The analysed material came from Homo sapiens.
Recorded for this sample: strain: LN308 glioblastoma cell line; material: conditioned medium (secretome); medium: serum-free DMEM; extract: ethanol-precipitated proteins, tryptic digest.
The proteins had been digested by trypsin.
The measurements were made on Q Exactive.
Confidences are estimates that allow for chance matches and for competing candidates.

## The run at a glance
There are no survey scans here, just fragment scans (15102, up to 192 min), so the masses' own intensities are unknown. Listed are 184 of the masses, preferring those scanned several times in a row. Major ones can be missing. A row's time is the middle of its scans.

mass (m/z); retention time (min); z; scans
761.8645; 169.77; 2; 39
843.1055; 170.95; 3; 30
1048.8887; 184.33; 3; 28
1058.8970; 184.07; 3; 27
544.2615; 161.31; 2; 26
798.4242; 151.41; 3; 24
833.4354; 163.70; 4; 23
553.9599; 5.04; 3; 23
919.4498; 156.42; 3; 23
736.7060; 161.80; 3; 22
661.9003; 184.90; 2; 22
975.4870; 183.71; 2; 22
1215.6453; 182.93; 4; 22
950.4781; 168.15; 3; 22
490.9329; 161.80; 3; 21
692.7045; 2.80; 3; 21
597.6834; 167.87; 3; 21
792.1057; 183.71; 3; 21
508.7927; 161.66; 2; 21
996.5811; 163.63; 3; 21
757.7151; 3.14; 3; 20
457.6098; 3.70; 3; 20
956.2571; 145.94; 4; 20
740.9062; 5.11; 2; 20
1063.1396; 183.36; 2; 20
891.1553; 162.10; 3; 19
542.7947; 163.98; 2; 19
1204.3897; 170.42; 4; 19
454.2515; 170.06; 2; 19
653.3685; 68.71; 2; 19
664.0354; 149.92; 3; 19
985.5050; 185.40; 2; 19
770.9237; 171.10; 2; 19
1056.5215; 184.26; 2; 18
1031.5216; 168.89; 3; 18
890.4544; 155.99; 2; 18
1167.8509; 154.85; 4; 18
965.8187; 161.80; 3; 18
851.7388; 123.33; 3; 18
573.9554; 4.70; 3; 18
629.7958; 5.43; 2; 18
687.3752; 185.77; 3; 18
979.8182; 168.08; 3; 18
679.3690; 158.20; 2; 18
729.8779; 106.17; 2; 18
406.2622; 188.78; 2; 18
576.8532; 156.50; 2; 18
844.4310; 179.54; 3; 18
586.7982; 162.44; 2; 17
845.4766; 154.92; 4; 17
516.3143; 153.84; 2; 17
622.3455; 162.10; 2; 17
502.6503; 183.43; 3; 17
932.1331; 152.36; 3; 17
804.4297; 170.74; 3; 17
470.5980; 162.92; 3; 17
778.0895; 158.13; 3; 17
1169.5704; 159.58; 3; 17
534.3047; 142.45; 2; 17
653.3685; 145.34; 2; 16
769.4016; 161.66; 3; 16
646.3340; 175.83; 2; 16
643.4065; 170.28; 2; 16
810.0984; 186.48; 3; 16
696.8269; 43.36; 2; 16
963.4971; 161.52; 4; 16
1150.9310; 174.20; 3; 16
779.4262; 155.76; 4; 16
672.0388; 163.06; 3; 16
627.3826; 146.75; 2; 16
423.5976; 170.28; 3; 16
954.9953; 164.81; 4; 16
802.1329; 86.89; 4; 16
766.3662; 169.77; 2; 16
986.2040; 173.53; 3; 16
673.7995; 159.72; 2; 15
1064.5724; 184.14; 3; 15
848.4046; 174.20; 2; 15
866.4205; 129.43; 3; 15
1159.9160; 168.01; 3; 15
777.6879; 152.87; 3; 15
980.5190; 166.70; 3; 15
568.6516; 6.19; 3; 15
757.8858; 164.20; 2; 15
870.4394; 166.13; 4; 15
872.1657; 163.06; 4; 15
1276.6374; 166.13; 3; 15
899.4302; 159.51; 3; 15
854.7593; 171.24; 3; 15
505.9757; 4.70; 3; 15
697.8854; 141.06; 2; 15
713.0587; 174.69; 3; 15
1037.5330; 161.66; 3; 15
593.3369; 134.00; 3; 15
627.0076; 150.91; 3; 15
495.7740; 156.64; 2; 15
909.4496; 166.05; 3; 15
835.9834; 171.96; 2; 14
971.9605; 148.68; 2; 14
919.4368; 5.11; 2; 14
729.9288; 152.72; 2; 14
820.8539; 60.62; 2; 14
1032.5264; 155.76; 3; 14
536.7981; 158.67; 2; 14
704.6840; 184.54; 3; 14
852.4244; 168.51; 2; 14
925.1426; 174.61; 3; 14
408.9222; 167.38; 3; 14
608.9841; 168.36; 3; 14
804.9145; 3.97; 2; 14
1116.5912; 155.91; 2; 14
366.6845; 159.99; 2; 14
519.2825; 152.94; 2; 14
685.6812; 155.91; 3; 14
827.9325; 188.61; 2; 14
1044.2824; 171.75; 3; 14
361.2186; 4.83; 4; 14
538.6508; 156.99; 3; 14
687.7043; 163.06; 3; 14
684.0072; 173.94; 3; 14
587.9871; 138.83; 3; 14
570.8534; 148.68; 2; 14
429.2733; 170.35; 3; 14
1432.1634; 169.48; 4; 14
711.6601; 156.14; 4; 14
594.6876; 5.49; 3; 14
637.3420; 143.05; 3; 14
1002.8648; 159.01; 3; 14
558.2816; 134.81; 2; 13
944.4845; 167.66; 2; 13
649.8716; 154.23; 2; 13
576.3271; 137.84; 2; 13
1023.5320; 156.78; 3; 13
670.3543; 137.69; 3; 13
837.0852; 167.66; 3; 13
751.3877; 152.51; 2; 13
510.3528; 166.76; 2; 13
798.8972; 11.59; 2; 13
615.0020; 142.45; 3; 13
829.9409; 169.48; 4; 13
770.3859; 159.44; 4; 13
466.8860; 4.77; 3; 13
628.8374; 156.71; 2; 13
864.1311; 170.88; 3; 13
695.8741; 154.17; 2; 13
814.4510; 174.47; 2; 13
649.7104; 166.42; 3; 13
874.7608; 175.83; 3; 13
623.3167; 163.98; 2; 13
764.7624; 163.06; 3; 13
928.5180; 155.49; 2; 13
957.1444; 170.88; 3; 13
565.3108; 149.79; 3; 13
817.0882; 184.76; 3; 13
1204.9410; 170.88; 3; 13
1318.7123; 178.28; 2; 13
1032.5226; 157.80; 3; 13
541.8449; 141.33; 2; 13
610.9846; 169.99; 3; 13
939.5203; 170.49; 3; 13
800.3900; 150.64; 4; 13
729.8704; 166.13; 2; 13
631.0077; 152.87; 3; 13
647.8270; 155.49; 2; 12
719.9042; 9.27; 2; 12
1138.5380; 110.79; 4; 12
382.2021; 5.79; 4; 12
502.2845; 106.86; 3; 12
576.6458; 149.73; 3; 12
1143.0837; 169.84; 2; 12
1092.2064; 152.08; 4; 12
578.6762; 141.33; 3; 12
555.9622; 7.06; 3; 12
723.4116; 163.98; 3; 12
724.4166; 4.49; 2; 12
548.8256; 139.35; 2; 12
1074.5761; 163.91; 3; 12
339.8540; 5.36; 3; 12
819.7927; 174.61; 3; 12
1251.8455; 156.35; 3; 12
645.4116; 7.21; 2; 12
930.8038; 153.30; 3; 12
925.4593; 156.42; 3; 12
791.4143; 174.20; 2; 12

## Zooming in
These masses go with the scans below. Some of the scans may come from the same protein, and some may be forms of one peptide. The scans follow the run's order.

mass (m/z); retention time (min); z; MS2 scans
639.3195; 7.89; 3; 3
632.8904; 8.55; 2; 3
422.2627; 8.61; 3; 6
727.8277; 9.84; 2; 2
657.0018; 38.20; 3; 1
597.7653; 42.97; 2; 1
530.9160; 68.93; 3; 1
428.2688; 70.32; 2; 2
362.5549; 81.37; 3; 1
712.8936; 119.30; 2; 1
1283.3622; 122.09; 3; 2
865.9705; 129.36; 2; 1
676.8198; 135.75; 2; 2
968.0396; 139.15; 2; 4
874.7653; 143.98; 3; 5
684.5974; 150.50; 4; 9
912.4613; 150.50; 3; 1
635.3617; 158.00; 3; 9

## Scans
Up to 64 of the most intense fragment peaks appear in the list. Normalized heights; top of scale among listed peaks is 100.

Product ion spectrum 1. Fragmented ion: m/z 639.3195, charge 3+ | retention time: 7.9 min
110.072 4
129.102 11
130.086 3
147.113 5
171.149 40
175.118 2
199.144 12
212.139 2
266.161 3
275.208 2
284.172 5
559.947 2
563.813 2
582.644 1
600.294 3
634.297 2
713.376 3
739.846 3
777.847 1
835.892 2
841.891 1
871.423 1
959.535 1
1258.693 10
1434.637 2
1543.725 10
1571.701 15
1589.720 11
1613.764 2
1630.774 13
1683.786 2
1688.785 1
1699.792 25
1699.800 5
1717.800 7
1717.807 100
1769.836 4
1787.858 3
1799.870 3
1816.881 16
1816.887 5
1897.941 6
Sequence: VVSSC(+57.02)QEKREPQGFHK
Estimated probability: 99%
Fragment assignments: Imm-H 110.072, y1-H2O 129.102, y1-NH3 130.086, y1 147.113, a2 171.149, b2 199.144, y2-H2O 266.161, y2 284.172, y9(2+) 563.813, y6 713.376, y13 1630.774, y14-H2O 1699.800, y14 1717.807, b15 1769.836, y15 1816.881

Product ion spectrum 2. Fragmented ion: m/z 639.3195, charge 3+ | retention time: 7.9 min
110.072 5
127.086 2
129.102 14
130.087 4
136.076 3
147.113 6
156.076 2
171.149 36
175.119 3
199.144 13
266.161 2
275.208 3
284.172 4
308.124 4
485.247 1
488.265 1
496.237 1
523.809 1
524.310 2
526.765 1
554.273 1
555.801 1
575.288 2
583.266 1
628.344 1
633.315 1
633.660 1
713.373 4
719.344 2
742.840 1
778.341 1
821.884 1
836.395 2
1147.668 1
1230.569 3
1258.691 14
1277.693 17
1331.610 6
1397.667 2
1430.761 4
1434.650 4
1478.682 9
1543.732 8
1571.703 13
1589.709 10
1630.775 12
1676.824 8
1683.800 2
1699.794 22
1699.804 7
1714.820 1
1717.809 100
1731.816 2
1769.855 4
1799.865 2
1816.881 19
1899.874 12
Same precursor as scan 1 and at about the same time. Shared peaks include scan 1's b2, b15, y1, y2, y6, y13, y14 and y15.
Sequence: VVSSC(+57.02)QEKREPQGFHK
Estimated probability: 99%
Fragment assignments: Imm-H 110.072, y1-H2O 129.102, y1-NH3 130.087, y1 147.113, a2 171.149, b2 199.144, y2-H2O 266.161, y2 284.172, y4 488.265, precursor-H2O(3+) 633.315, y6 713.373, y12 1543.732, y13 1630.775, y14-H2O 1699.794, y14 1717.809, b15 1769.855, y15-NH3 1799.865, y15 1816.881

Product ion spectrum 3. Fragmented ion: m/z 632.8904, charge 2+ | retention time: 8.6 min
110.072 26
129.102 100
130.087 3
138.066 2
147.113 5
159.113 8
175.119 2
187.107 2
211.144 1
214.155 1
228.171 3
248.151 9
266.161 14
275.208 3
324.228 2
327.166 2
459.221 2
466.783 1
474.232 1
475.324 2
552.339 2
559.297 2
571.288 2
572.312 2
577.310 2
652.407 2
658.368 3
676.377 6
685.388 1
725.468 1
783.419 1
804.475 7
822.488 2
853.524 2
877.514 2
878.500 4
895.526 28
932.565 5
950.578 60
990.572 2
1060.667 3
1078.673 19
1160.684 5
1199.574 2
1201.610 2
Sequence: SVKPGAHLTVKK
Estimated probability: 99%
Fragment assignments: Imm-H 110.072, y1-H2O 129.102, y1-NH3 130.087, y1 147.113, a2 159.113, b2 187.107, y2 275.208, y9-H2O(2+) 466.783, y4 475.324, int PGAHLT 577.310, y6 725.468, y8 853.524, y9-H2O 932.565, y9 950.578, b10 990.572, y10-H2O 1060.667, y10 1078.673

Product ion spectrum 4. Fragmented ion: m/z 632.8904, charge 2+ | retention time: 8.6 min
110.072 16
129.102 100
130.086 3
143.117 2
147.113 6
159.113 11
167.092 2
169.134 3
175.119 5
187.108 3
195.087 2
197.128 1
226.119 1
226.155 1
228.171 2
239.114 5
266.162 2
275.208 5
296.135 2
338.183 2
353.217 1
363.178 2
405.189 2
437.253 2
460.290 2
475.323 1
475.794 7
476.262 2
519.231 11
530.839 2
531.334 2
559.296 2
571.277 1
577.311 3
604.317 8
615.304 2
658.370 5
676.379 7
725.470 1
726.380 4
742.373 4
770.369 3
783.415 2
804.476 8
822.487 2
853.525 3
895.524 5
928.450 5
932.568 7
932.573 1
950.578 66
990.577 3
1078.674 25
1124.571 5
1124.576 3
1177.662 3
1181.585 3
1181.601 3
Same precursor as scan 3 and at about the same time. Recurring here: scan 3's b10, y1, y2, y4, y6, y8, y9 and y10.
Sequence: SVKPGAHLTVKK
Estimated probability: 99%
Fragment assignments: Imm-H 110.072, y1-H2O 129.102, y1-NH3 130.086, y1 147.113, a2 159.113, b2 187.108, int PGA 226.119, int KP 226.155, int VK 228.171, y2 275.208, int PGAH 363.178, b9-H2O(2+) 437.253, y4 475.323, y9(2+) 475.794, int PGAHL 476.262, y10-H2O(2+) 530.839, int PGAHLT 577.311, y6 725.470, y8 853.525, y9-H2O 932.568, y9 950.578, b10 990.577, y10 1078.674

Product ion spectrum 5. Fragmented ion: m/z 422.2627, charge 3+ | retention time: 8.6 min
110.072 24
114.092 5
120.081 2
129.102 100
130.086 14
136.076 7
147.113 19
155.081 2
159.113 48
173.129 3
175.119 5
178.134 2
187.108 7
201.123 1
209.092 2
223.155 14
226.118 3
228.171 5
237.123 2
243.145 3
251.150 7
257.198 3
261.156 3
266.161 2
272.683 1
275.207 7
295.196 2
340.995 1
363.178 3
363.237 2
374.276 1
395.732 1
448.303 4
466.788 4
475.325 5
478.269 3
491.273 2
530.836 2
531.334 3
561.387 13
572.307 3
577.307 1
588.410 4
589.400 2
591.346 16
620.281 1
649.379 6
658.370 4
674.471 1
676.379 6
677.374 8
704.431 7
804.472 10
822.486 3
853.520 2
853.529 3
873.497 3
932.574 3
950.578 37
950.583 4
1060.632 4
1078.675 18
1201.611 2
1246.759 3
Same neutral mass as scan 3, in a different charge state and at about the same time. The peaks in common include scan 3's b2, y1, y2, y4, y8, y9 and y10.
Sequence: SVKPGAHLTVKK
Estimated probability: 99%
Fragment assignments: Imm-H 110.072, y1-H2O 129.102, y1-NH3 130.086, y1 147.113, int PG 155.081, a2 159.113, int TV-CO 173.129, b2 187.108, int TV 201.123, int HL-CO 223.155, int PGA 226.118, int VK 228.171, int HL 251.150, y2-H2O 257.198, y2 275.207, int PGAH 363.178, y6(2+) 363.237, y3 374.276, b8(2+) 395.732, y9-H2O(2+) 466.788, y4 475.325, y10-H2O(2+) 530.836, int PGAHLT 577.307, y5 588.410, a7 649.379, b7 677.374, y8 853.529, b9-H2O 873.497, y9-H2O 932.574, y9 950.578, y10 1078.675

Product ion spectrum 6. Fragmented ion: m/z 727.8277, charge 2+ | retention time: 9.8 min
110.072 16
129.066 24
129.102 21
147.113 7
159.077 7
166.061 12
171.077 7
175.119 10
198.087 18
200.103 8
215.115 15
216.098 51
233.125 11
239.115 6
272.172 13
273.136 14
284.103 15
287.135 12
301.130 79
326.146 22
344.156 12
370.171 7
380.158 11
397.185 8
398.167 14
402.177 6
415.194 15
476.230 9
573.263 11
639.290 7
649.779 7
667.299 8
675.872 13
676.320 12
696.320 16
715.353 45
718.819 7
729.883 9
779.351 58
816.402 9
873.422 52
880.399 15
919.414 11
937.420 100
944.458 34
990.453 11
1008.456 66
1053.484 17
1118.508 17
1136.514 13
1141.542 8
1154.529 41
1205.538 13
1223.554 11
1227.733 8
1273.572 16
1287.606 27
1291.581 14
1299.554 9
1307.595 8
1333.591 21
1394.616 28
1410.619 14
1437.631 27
Sequence: YHTIN(-17.03)GHNC(+57.02)EVK
Estimated probability: 20%
Alternatives: YHTINGHN(-17.03)C(+57.02)EVK, probability 20%
Fragment assignments (best match): Imm-H 110.072, y1-H2O 129.102, y1 147.113, a2 273.136, b2 301.130, b6-H2O(2+) 326.146, b3 402.177, precursor-H2O(2+) 718.819, y9 1053.484, y10-H2O 1136.514, y10 1154.529, y11-H2O 1273.572, y11 1291.581

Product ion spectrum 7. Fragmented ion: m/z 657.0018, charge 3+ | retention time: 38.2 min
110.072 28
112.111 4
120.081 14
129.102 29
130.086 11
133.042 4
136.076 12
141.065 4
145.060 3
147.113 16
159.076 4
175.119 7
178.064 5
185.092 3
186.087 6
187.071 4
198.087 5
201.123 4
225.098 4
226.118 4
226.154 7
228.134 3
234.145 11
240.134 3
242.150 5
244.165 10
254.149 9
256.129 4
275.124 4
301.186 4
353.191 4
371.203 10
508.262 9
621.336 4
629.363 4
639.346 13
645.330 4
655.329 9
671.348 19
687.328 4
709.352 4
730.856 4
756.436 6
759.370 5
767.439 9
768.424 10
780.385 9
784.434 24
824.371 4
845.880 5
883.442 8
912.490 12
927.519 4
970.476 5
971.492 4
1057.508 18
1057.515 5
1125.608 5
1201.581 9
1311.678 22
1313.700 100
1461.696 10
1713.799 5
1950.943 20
Sequence: GSALRGELQSSDLFHHSK
Estimated probability: 99%
Fragment assignments: Imm-H 110.072, Imm-F 120.081, y1-H2O 129.102, y1-NH3 130.086, b2 145.060, y1 147.113, b3-H2O 198.087, y2 234.145, y3-H2O 353.191, y3 371.203, y4 508.262, y5 655.329, b7 671.348, a8 756.436, y6 768.424, b8 784.434, y7 883.442, b9 912.490, y8 970.476, y9 1057.508, b12 1201.581

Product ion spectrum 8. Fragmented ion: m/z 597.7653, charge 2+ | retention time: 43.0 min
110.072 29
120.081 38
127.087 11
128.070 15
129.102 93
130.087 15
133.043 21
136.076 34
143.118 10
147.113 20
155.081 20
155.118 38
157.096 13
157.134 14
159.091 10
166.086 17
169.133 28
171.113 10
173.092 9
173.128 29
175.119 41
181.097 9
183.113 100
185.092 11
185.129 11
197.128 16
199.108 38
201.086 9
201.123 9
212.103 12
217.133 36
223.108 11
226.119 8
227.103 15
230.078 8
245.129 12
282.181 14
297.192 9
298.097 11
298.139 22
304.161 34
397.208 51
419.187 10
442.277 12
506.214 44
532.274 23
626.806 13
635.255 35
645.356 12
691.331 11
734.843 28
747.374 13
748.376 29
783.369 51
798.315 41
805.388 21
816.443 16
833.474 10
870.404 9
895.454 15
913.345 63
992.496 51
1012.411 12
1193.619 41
Sequence: (+26.02)-VGVDYEGGGC(+57.02)R
Estimated probability: 85%
Fragment assignments: Imm-C(cam) 133.043, Imm-Y 136.076, a2 155.118, y1 175.119, b2 183.113, b3 282.181, b4 397.208, y5 506.214, y6 635.255, y7 798.315, y8 913.345, y9 1012.411

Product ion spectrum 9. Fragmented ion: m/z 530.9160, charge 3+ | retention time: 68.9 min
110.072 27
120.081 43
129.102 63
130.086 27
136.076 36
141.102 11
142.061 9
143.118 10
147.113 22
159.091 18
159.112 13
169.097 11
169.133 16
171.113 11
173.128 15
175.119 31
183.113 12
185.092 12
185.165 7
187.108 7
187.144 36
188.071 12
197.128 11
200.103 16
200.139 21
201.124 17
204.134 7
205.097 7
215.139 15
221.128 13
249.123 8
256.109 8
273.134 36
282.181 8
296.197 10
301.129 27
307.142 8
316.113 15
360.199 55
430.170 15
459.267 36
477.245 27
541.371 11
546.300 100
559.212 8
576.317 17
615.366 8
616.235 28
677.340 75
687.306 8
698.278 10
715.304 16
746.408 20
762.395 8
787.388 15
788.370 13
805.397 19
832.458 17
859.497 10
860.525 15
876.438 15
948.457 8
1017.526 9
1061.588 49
Sequence: (+57.02)-GWEEGVAQMSVGQR
Estimated probability: 70%
Fragment assignments: Imm-W 159.091, y1 175.119, a2 273.134, b2 301.129, int EEG 316.113, y3 360.199, b3 430.170, y4 459.267, y5 546.300, b4 559.212, b5 616.235, y6 677.340, a6 687.306, b6 715.304, y7-H2O 787.388, y7-NH3 788.370, y7 805.397, y8 876.438

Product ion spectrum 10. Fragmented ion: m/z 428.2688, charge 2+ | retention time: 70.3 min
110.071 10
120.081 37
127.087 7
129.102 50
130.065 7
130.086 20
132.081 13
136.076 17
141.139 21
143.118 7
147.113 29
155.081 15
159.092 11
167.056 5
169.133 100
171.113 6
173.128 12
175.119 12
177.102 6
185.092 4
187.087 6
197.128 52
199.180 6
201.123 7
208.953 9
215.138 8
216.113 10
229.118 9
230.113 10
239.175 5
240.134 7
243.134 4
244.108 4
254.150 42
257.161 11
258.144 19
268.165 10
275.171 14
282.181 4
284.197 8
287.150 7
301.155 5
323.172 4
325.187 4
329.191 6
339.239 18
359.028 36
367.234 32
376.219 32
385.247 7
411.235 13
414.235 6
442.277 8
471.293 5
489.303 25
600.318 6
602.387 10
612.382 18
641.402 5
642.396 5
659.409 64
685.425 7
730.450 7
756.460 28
Sequence: (+26.02)-VAGLLTQK
Estimated probability: 85%
Fragment assignments: y1-H2O 129.102, y1-NH3 130.086, int GL-CO 143.118, y1 147.113, a2 169.133, int GL 171.113, b2 197.128, int LT 215.138, int TQ 230.113, b3 254.150, y2-H2O 257.161, y2-NH3 258.144, y2 275.171, int GLL 284.197, a4 339.239, b4 367.234, y3 376.219, int GLLT 385.247, y4-H2O 471.293, y4 489.303, y5 602.387, y6-H2O 641.402, y6 659.409, y7 730.450

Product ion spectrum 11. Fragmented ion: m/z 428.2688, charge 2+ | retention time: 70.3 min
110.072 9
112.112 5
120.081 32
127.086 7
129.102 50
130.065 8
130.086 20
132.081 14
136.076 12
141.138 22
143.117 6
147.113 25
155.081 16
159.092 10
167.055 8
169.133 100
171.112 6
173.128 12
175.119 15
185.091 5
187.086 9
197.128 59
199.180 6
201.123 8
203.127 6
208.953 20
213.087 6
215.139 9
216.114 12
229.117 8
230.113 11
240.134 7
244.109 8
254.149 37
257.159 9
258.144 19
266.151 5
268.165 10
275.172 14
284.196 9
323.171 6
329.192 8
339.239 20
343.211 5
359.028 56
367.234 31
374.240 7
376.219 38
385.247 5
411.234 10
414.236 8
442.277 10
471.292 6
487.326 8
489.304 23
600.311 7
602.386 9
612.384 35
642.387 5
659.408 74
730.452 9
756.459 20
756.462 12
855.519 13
The same precursor as scan 10 and at about the same time. Shared peaks include that scan's b4, y1, y2, y3, y4, y5, y6 and y7.
Sequence: (+26.02)-VAGLLTQK
Estimated probability: 85%
Fragment assignments: y1-H2O 129.102, y1-NH3 130.086, int GL-CO 143.117, y1 147.113, a2 169.133, int GL 171.112, b2 197.128, int LT 215.139, int TQ 230.113, b3 254.149, y2-H2O 257.159, y2-NH3 258.144, y2 275.172, int GLL 284.196, a4 339.239, b4 367.234, y3 376.219, int GLLT 385.247, y4-H2O 471.292, y4 489.304, y5 602.386, y6-NH3 642.387, y6 659.408, y7 730.452

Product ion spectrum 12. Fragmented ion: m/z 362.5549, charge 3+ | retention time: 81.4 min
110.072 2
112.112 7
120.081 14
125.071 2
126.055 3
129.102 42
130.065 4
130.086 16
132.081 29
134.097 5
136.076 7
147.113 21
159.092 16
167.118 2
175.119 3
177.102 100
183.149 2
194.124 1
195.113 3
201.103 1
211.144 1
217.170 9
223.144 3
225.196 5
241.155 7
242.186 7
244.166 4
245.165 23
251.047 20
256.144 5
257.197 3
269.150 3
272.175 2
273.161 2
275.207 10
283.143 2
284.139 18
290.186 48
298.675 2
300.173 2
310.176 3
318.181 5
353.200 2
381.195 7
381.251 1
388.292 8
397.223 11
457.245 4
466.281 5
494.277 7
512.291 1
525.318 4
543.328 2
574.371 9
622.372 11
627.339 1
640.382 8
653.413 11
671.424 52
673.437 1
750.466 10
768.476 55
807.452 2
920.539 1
Sequence: (+57.02)-FIPPWLKK
Estimated probability: 60%
Fragment assignments: Imm-F 120.081, y1-H2O 129.102, y1-NH3 130.086, y1 147.113, Imm-W 159.092, int PP-CO 167.118, a1 177.102, int IP-CO 183.149, int PP 195.113, int IP 211.144, int LK 242.186, int PW-CO 256.144, y2-H2O 257.197, y2 275.207, int PW 284.139, a2 290.186, b2-H2O 300.173, b2 318.181, int PPW 381.195, y3 388.292, b3-H2O 397.223, b4-H2O 494.277, b4 512.291, int PWLK 525.318, precursor(2+) 543.328, y4 574.371, int PPWLK 622.372, y5 671.424, y6 768.476

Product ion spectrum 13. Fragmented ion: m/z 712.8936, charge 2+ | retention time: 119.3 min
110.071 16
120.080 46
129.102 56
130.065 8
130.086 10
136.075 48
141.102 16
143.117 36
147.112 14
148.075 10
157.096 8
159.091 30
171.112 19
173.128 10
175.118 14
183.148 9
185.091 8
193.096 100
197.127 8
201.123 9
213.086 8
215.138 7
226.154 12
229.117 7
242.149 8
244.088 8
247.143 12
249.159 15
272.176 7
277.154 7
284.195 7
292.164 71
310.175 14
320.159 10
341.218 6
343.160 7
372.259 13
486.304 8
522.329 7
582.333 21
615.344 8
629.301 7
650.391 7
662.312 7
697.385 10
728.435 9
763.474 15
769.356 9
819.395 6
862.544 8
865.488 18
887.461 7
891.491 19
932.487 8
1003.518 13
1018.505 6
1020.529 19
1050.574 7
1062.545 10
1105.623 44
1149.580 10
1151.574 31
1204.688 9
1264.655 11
Sequence: (+57.02)-YVDQVLQLVYK
Estimated probability: 85%
Fragment assignments: y1-H2O 129.102, y1-NH3 130.086, Imm-Y 136.075, y1 147.112, a1 193.096, a2 292.164, y2 310.175, b2 320.159, int QVL 341.218, int VDQ 343.160, y4 522.329, y5 650.391, b5 662.312, y6 763.474, y7 862.544, y9 1105.623, y10 1204.688

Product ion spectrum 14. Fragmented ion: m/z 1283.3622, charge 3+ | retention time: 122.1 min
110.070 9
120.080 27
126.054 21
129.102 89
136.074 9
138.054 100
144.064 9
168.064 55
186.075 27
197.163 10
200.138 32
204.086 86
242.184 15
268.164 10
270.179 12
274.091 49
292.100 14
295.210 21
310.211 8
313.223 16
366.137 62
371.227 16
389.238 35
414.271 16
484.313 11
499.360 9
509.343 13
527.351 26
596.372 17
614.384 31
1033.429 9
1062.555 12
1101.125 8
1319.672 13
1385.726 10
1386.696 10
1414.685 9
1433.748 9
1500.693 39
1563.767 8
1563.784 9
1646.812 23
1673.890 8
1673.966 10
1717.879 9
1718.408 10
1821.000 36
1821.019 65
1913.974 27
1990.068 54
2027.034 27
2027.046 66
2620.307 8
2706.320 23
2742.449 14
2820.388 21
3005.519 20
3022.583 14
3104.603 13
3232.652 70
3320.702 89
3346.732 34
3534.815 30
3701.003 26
Sequence: AKLTISPDYAYGATGHPGIIPPHATLVFDVELLKLE selected as M+1
Estimated probability: 90%
Fragment assignments: Imm-H 110.070, Imm-F 120.080, Imm-Y 136.074, b2 200.138, int KL 242.184, int PGI 268.164, b3-H2O 295.210, b3 313.223, y3-H2O 371.227, y3 389.238, b4 414.271, y4-H2O 484.313, a5 499.360, b5-H2O 509.343, b5 527.351, b6-H2O 596.372, b6 614.384, b21(2+) 1062.555, y20(2+) 1101.125, y26-NH3(2+) 1385.726, b16 1646.812, y16 1821.019, b19 1913.974, b20 2027.046, b27 2742.449, b31 3232.652, y31 3320.702, y33 3534.815

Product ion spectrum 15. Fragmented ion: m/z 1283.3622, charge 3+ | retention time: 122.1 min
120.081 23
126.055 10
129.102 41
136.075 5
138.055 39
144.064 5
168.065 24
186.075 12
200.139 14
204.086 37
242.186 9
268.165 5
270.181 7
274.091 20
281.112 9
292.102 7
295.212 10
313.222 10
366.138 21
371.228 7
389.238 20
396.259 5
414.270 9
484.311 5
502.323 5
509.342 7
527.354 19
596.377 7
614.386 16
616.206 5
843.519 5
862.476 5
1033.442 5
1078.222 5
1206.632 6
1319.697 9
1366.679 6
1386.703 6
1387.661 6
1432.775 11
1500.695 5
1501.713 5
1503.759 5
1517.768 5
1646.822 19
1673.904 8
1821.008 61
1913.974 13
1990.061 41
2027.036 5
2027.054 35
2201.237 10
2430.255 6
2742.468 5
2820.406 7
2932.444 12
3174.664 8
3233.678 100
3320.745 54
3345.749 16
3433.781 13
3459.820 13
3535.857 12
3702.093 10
Sequence: AKLTISPDYAYGATGHPGIIPPHATLVFDVELLKLE selected as M+1
Estimated probability: 90%
Fragment assignments: Imm-F 120.081, Imm-Y 136.075, b2 200.139, int KL 242.186, int PGI 268.165, b3-H2O 295.212, b3 313.222, y3-H2O 371.228, y3 389.238, b4-H2O 396.259, b4 414.270, y4-H2O 484.311, y4 502.323, b5-H2O 509.342, b5 527.354, b6-H2O 596.377, b6 614.386, y7 843.519, y15(2+) 862.476, b16 1646.822, y16 1821.008, b19 1913.974, b20 2027.054, y20 2201.237, b27 2742.468, y30 3233.678, y31 3320.745, b32 3345.749, y32 3433.781

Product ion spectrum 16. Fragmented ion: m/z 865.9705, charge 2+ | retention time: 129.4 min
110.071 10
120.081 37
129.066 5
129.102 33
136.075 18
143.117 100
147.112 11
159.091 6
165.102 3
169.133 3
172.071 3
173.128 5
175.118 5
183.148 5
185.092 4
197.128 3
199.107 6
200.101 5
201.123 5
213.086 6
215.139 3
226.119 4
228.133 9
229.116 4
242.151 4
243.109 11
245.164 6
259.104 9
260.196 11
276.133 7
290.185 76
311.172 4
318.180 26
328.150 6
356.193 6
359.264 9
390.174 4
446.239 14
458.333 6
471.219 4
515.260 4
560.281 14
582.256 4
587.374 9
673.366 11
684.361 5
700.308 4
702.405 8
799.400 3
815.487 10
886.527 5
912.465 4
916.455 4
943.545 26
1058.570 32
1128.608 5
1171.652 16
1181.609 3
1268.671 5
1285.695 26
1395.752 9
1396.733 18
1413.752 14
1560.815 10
Sequence: (+57.02)-IFQNLDGALDEVVLK
Estimated probability: 85%
Fragment assignments: Imm-F 120.081, int GA 129.066, y1-H2O 129.102, a1 143.117, y1 147.112, int LD-CO 201.123, int NL 228.133, int LD 229.116, int GAL 242.151, int QN 243.109, y2 260.196, int FQ 276.133, a2 290.185, b2 318.180, int QNL 356.193, y3 359.264, int FQN 390.174, b3 446.239, y4 458.333, int QNLD 471.219, b4 560.281, y5 587.374, b5 673.366, y6 702.405, y7 815.487, y8 886.527, b8 916.455, y9 943.545, y10 1058.570, y11 1171.652, y12-NH3 1268.671, y12 1285.695, y13-H2O 1395.752, y13-NH3 1396.733, y13 1413.752, y14 1560.815

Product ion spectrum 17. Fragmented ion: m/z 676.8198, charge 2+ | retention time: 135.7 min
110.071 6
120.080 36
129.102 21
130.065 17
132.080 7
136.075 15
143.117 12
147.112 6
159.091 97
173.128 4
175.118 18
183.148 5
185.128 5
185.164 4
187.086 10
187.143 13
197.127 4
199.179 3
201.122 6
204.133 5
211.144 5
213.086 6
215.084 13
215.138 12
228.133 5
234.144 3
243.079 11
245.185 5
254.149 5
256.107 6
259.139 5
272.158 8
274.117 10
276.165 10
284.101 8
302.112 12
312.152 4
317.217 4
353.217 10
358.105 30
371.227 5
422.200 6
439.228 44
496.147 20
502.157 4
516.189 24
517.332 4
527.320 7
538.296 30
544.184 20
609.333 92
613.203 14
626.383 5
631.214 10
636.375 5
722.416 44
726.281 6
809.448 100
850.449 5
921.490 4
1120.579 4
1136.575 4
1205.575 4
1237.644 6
Sequence: C(+39.99)VDWSIAVYTR
Estimated probability: 75%
Fragment assignments: Imm-Y 136.075, Imm-W 159.091, int SI-CO 173.128, y1 175.118, int IA 185.128, int SI 201.122, a2 215.084, b2 243.079, int SIA-H2O 254.149, int WS-H2O 256.107, y2-NH3 259.139, int SIA 272.158, int WS 274.117, y2 276.165, int DW 302.112, b3 358.105, int SIAV 371.227, y3-NH3 422.200, y3 439.228, a4 516.189, y4 538.296, b4 544.184, y5 609.333, b5-H2O 613.203, b5 631.214, y6 722.416, y7 809.448

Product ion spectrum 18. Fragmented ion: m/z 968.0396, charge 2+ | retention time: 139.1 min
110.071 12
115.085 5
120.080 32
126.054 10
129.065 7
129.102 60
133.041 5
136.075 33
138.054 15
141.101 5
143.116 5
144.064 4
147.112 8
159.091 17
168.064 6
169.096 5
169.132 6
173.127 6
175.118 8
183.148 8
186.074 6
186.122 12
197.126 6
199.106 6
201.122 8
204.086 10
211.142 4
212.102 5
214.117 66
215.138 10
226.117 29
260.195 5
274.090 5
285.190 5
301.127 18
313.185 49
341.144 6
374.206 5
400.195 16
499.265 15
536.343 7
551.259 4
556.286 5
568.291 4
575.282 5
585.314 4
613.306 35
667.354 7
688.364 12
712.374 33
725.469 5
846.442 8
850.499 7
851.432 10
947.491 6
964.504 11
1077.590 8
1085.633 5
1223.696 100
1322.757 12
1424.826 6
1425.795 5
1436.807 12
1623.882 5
Sequence: (+57.02)-VGVWNVPYISNIYLIK
Estimated probability: 75%
Fragment assignments: a1 129.102, Imm-Y 136.075, y1 147.112, Imm-W 159.091, int VP-CO 169.132, int IS-CO 173.127, a2 186.122, int VP 197.126, int IS 201.122, b2 214.117, y2 260.195, a3 285.190, int WN 301.127, b3 313.185, int PYI 374.206, int VWN 400.195, b4 499.265, y4 536.343, int PYISN 575.282, a5 585.314, b5 613.306, int PYISNI 688.364, b6 712.374, y7 850.499, y10 1223.696, y11 1322.757, y12 1436.807

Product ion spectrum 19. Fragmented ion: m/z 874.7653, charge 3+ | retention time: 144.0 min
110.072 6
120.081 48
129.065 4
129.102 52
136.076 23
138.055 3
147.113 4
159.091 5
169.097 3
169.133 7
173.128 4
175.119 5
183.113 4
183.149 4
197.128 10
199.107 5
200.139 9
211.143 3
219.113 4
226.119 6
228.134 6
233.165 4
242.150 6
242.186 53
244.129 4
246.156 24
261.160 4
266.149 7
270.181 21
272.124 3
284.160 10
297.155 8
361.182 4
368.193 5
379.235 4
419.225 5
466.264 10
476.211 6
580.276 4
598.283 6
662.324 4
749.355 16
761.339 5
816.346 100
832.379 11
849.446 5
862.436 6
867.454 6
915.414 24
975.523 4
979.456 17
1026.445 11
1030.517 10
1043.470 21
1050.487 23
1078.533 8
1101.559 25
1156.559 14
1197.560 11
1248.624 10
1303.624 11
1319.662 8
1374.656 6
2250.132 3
Sequence: (+57.02)-VLPAQATEYAFAFIQVPQDDDAR
Estimated probability: 65%
Fragment assignments: Imm-F 120.081, a1 129.102, Imm-Y 136.076, int PA 169.097, int VP-CO 169.133, y1 175.119, int LP-CO 183.149, int VP 197.128, int QV-CO 200.139, int LP 211.143, int AF 219.113, int PQ 226.119, int QV 228.134, int FI-CO 233.165, int IQ 242.150, a2 242.186, y2 246.156, int FI 261.160, b2 270.181, int PAQ 297.155, y3 361.182, int PAQA 368.193, y4 476.211, int PAQATE 598.283, y7 816.346, b8-H2O 849.446, b8 867.454, y8 915.414, y9-NH3 1026.445, b9 1030.517, y9 1043.470, b10 1101.559, y10 1156.559, b11 1248.624, y11 1303.624, b12 1319.662, y12 1374.656

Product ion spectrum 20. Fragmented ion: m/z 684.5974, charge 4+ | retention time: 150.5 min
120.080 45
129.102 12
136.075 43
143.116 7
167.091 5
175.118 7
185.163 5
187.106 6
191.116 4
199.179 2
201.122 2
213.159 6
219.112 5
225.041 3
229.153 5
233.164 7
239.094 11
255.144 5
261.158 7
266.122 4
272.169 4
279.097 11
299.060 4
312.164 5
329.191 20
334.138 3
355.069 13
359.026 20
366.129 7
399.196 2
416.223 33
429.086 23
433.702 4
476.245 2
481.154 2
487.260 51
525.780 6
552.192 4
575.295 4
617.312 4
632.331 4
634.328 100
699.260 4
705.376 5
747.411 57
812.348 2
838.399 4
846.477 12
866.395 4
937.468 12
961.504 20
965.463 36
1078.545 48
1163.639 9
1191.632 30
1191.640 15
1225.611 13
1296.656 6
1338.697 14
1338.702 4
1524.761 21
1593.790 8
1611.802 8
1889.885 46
Sequence: (+57.02)-HADKEDLVILFADSYDVLFASGPR
Estimated probability: 60%
Alternatives: H(+57.02)ADKEDLVILFADSYDVLFASGPR, probability 10%
Fragment assignments (best match): Imm-F 120.080, Imm-Y 136.075, a1 167.091, y1 175.118, int LV-CO 185.163, int FA-CO 191.116, int LV 213.159, int FA 219.112, int LF-CO 233.164, y2-NH3 255.144, int LF 261.158, b2 266.122, y2 272.169, int YD 279.097, y3-NH3 312.164, y3 329.191, int FAD 334.138, int DSY 366.129, y4-NH3 399.196, y4 416.223, b7(2+) 433.702, int DSYD 481.154, y5 487.260, y6 634.328, b12(2+) 705.376, y7 747.411, a7 838.399, y8 846.477, b7 866.395, a8 937.468, y9 961.504, b8 965.463, b9 1078.545, a10 1163.639, b10 1191.640, b11 1338.702, b13 1524.761, b14-H2O 1593.790, b14 1611.802, b16 1889.885

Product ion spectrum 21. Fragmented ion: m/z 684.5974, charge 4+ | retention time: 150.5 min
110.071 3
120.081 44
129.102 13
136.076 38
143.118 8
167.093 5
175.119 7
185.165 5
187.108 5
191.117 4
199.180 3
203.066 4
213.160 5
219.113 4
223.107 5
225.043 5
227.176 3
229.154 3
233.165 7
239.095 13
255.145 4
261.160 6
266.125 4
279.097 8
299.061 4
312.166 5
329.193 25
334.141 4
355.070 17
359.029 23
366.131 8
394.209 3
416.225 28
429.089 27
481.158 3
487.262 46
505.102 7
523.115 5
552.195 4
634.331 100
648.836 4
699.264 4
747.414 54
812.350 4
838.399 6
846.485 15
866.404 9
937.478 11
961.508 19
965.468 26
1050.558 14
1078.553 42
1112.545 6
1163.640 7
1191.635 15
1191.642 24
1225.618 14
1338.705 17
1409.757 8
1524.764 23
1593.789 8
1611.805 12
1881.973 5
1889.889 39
Sequence: (+57.02)-HADKEDLVILFADSYDVLFASGPR
Estimated probability: 60%
Alternatives: H(+57.02)ADKEDLVILFADSYDVLFASGPR, probability 10%
Fragment assignments (best match): Imm-H 110.071, Imm-F 120.081, Imm-Y 136.076, a1 167.093, y1 175.119, int LV-CO 185.165, int FA-CO 191.117, int IL-CO 199.180, int DS 203.066, int LV 213.160, int FA 219.113, int IL 227.176, int LF-CO 233.165, y2-NH3 255.145, int LF 261.160, b2 266.125, int YD 279.097, y3-NH3 312.166, y3 329.193, int FAD 334.141, int DSY 366.131, y4 416.225, int DSYD 481.158, y5 487.262, y6 634.331, y7 747.414, y8 846.485, b7 866.404, a8 937.478, y9 961.508, b8 965.468, a9 1050.558, b9 1078.553, a10 1163.640, b10 1191.635, b11 1338.705, b13 1524.764, b14-H2O 1593.789, b14 1611.805, b16 1889.889

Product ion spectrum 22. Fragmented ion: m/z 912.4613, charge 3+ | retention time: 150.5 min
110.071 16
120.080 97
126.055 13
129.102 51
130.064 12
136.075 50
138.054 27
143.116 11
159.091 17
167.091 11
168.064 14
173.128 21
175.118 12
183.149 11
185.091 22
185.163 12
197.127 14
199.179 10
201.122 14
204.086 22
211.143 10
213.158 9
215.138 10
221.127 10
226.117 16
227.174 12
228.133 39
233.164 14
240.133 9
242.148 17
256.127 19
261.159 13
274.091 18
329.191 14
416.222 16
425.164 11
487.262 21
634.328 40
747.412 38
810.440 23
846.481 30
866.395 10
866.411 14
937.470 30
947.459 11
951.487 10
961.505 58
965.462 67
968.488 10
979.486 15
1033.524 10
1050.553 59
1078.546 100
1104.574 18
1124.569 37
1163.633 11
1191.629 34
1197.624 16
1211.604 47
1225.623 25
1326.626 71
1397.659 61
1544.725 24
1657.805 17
Sequence: H(+57.02)ADKEDLVILFADSYDVLFASGPR
Estimated probability: 35%
Alternatives: HADK(+57.02)EDLVILFADSYDVLFASGPR, probability 10%; (+57.02)-HADKEDLVILFADSYDVLFASGPR, probability 10%
Fragment assignments (best match): Imm-H 110.071, Imm-F 120.080, Imm-Y 136.075, a1 167.091, y1 175.118, int LV-CO 185.163, int IL-CO 199.179, int LV 213.158, int IL 227.174, int LF-CO 233.164, int LF 261.159, y3 329.191, y4 416.222, y5 487.262, y6 634.328, y7 747.412, y8 846.481, b7 866.395, a8 937.470, b8-H2O 947.459, y9 961.505, b8 965.462, a9 1050.553, b9 1078.546, y10 1124.569, a10 1163.633, b10 1191.629, y11 1211.604, y12 1326.626, y13 1397.659, y14 1544.725, y15 1657.805

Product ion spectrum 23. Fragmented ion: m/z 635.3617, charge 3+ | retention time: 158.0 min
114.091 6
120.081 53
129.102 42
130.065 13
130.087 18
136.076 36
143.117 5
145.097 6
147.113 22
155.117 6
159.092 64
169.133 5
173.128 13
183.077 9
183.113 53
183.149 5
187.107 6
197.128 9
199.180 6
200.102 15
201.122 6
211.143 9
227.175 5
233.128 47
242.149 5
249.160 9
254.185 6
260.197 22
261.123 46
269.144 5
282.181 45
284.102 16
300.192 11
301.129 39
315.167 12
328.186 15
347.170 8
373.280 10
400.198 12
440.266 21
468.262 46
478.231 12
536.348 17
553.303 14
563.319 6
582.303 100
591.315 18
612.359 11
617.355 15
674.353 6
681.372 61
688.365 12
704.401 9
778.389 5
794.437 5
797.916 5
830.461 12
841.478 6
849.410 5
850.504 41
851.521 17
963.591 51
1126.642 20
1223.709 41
Sequence: (+26.02)-VGVWNVPYISNIYLIK
Estimated probability: 90%
Fragment assignments: y1-H2O 129.102, y1-NH3 130.087, Imm-Y 136.076, y1 147.113, a2 155.117, Imm-W 159.092, int VP-CO 169.133, int IS-CO 173.128, b2 183.113, int VP 197.128, int LI-CO 199.180, int IS 201.122, int LI 227.175, int PY-CO 233.128, a3 254.185, y2 260.197, int PY 261.123, b3 282.181, int WN 301.129, int ISN 315.167, y3 373.280, int VWN 400.198, a4 440.266, b4 468.262, int YISN 478.231, y4 536.348, b5 582.303, y10(2+) 612.359, b6 681.372, int PYISNI 688.365, y7 850.504, y8 963.591, y9 1126.642, y10 1223.709

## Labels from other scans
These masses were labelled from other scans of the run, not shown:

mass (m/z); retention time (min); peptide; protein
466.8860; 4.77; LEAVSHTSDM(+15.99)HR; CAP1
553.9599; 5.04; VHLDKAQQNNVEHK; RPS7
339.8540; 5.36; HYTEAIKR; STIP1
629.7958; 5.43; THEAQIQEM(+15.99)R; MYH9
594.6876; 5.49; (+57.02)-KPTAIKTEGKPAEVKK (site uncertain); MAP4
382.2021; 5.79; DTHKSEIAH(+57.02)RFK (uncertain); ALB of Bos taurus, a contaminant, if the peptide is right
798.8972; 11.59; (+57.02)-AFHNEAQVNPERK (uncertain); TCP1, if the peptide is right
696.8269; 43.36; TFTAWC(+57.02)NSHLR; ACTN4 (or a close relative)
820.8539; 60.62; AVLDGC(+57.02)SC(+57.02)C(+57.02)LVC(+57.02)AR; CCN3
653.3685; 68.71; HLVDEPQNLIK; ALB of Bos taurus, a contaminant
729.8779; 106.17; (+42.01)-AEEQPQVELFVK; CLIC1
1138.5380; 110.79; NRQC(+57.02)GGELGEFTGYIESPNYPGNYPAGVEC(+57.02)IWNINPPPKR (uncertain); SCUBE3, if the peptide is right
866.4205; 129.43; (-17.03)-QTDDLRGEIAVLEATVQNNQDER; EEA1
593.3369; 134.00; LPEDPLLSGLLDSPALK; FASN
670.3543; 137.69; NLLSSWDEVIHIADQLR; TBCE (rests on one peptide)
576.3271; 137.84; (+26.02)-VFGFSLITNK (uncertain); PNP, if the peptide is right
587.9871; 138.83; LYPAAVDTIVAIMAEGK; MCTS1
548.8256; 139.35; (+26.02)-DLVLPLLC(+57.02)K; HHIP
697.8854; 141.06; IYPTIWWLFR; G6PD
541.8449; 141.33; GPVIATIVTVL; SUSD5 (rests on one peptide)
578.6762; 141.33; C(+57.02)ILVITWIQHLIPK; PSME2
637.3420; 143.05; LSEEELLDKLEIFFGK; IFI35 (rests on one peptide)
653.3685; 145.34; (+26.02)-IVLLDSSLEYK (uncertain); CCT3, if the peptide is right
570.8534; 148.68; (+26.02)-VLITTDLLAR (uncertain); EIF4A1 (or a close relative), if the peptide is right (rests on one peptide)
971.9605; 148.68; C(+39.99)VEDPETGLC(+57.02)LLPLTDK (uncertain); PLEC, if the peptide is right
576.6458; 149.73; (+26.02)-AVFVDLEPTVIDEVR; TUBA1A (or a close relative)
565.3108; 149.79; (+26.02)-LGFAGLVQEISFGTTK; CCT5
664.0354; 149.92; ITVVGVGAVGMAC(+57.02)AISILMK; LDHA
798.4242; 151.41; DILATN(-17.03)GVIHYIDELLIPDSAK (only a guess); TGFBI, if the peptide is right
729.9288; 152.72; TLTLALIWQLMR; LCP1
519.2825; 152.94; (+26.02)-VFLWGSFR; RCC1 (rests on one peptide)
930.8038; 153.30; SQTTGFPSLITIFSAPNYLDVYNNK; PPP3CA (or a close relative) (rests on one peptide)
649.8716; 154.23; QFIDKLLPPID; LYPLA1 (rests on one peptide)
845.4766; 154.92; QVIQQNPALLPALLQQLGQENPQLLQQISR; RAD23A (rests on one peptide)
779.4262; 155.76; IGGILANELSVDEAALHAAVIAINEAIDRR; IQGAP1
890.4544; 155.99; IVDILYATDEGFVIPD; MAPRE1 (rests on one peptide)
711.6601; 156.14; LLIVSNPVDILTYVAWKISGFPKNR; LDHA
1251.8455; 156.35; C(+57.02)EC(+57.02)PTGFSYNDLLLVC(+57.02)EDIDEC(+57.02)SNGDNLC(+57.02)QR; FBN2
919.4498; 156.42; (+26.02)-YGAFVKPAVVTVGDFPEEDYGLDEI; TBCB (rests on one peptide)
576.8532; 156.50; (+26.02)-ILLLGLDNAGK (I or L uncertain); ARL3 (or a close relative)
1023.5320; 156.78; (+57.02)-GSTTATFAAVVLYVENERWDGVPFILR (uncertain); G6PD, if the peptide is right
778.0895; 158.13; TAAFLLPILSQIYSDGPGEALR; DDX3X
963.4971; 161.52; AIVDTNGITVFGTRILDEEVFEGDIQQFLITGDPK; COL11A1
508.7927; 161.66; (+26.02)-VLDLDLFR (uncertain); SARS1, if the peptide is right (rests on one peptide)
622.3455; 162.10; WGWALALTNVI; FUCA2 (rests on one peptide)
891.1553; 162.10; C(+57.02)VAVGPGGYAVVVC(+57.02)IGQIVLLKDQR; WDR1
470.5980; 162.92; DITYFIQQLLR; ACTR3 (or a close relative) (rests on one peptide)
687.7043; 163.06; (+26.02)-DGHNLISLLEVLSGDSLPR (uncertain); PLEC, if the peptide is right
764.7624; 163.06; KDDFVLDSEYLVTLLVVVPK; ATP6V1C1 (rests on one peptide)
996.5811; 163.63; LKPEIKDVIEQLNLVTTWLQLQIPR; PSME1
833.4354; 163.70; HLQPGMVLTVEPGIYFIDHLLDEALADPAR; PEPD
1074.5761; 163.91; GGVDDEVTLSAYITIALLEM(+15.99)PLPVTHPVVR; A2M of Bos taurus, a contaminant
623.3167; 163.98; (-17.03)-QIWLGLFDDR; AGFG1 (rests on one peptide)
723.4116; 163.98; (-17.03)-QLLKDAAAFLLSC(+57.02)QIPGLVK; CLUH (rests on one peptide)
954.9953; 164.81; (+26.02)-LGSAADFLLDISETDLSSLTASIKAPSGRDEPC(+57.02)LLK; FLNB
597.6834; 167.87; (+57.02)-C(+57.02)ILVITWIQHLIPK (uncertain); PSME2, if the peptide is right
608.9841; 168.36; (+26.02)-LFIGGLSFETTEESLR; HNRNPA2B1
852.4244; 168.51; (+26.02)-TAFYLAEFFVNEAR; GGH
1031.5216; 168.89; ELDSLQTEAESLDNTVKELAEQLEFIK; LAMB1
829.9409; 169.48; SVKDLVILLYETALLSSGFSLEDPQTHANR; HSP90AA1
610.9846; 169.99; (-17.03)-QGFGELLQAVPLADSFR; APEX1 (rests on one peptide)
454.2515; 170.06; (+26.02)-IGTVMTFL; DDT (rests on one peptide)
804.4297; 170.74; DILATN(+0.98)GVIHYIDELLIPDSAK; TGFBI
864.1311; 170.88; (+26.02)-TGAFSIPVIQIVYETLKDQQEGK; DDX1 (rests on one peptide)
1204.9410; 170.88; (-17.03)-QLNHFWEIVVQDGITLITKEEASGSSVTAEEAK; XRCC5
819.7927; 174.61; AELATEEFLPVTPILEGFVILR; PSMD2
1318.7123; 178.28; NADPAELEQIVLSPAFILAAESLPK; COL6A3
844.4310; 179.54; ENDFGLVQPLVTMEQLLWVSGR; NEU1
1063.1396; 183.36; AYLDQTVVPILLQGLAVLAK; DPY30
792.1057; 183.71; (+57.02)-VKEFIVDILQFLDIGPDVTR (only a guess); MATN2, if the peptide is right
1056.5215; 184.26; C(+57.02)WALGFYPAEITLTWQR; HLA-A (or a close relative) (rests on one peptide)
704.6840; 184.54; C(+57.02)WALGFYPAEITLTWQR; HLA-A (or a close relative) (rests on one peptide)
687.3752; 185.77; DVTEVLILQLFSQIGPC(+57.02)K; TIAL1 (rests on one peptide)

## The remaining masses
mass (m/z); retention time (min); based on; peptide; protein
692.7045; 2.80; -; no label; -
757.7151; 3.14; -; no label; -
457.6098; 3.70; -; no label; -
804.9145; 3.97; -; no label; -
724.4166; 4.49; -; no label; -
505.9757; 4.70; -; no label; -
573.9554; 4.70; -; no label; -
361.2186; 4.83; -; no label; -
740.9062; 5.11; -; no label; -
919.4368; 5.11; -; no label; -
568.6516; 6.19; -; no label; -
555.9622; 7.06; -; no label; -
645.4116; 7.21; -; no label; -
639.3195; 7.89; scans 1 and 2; VVSSC(+57.02)QEKREPQGFHK; IGF2R
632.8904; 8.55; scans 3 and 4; SVKPGAHLTVKK; HNRNPA3
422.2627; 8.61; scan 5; SVKPGAHLTVKK; HNRNPA3
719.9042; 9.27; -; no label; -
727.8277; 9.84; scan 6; YHTIN(-17.03)GHNC(+57.02)EVK (only a guess); HNRNPA3, if the peptide is right
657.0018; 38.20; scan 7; GSALRGELQSSDLFHHSK; PLOD1
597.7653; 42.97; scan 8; (+26.02)-VGVDYEGGGC(+57.02)R; PLOD1
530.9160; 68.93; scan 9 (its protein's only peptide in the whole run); (+57.02)-GWEEGVAQMSVGQR (uncertain); FKBP1A, if the peptide is right (rests on one peptide)
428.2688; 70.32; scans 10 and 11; (+26.02)-VAGLLTQK; IGF2R
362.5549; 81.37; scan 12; (+57.02)-FIPPWLKK (uncertain); EPB41L2, if the peptide is right
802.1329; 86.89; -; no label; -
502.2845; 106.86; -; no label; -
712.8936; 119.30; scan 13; (+57.02)-YVDQVLQLVYK; IGF2R
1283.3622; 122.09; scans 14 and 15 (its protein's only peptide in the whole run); AKLTISPDYAYGATGHPGIIPPHATLVFDVELLKLE selected as M+1; FKBP1A (or a close relative) (rests on one peptide)
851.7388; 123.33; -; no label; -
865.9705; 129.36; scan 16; (+57.02)-IFQNLDGALDEVVLK; PLOD1
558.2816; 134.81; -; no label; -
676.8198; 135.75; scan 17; C(+39.99)VDWSIAVYTR (uncertain); SND1, if the peptide is right
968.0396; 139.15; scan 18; (+57.02)-VGVWNVPYISNIYLIK (uncertain); PLOD1, if the peptide is right
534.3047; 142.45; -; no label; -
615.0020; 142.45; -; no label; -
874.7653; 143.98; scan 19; (+57.02)-VLPAQATEYAFAFIQVPQDDDAR (uncertain); SND1, if the peptide is right
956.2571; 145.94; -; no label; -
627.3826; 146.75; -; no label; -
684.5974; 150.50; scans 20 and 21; (+57.02)-HADKEDLVILFADSYDVLFASGPR (uncertain); PLOD1, if the peptide is right
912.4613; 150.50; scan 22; H(+57.02)ADKEDLVILFADSYDVLFASGPR (only a guess); PLOD1, if the peptide is right
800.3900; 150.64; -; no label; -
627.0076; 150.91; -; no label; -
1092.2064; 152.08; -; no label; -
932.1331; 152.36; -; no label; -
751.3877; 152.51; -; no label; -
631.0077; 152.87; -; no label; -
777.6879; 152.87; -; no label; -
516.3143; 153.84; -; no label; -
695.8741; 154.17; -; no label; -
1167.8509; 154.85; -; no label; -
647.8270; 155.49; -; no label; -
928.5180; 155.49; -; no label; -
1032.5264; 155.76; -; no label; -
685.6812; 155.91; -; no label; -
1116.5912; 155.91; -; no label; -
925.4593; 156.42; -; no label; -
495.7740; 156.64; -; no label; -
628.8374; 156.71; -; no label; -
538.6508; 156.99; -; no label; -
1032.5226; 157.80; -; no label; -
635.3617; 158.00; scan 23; (+26.02)-VGVWNVPYISNIYLIK; PLOD1
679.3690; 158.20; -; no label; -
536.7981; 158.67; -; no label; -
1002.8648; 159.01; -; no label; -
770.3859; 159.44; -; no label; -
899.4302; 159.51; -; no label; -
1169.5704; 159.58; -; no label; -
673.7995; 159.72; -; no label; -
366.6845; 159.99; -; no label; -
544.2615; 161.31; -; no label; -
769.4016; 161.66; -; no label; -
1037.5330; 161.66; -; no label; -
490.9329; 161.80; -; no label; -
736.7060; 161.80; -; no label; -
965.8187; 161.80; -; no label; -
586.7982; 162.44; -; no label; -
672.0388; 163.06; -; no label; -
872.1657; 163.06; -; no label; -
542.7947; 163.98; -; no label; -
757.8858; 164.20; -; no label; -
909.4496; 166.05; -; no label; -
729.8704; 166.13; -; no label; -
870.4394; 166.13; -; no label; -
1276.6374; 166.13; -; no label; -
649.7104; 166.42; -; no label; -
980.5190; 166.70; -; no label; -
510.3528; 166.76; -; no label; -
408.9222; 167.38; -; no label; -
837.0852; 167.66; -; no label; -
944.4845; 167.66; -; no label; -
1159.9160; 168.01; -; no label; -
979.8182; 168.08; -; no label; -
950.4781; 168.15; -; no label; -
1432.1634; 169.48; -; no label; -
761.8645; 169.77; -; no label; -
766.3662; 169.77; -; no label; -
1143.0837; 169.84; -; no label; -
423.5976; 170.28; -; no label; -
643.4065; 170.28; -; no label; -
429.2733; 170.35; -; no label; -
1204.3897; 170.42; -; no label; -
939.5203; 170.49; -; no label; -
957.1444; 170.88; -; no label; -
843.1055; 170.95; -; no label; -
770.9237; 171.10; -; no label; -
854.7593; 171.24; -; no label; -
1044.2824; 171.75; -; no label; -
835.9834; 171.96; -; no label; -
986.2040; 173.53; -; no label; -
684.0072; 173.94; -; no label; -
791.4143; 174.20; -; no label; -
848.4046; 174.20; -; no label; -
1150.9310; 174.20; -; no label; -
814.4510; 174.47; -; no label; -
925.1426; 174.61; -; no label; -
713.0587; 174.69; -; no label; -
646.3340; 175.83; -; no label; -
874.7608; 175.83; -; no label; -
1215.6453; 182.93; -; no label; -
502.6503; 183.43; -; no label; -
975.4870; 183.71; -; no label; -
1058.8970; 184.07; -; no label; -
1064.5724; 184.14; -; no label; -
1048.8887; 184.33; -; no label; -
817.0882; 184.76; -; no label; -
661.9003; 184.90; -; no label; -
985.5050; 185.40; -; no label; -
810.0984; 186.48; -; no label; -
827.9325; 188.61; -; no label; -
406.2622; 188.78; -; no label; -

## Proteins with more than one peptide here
- Scans 1, 2, 10, 11 and 13: 3 peptides of Cation-independent mannose-6-phosphate receptor (IGF2R, P11717). These scans cover residues 1278-1301 and 1583-1593 of its 2491 residues.
- Scans 7, 8, 16 and 23: 4 peptides of Procollagen-lysine,2-oxoglutarate 5-dioxygenase 1 (PLOD1, Q02809). These scans cover residues 206-220, 443-476 and 671-681 of its 727 residues. Scans 18, 20, 21 and 22 may belong here too.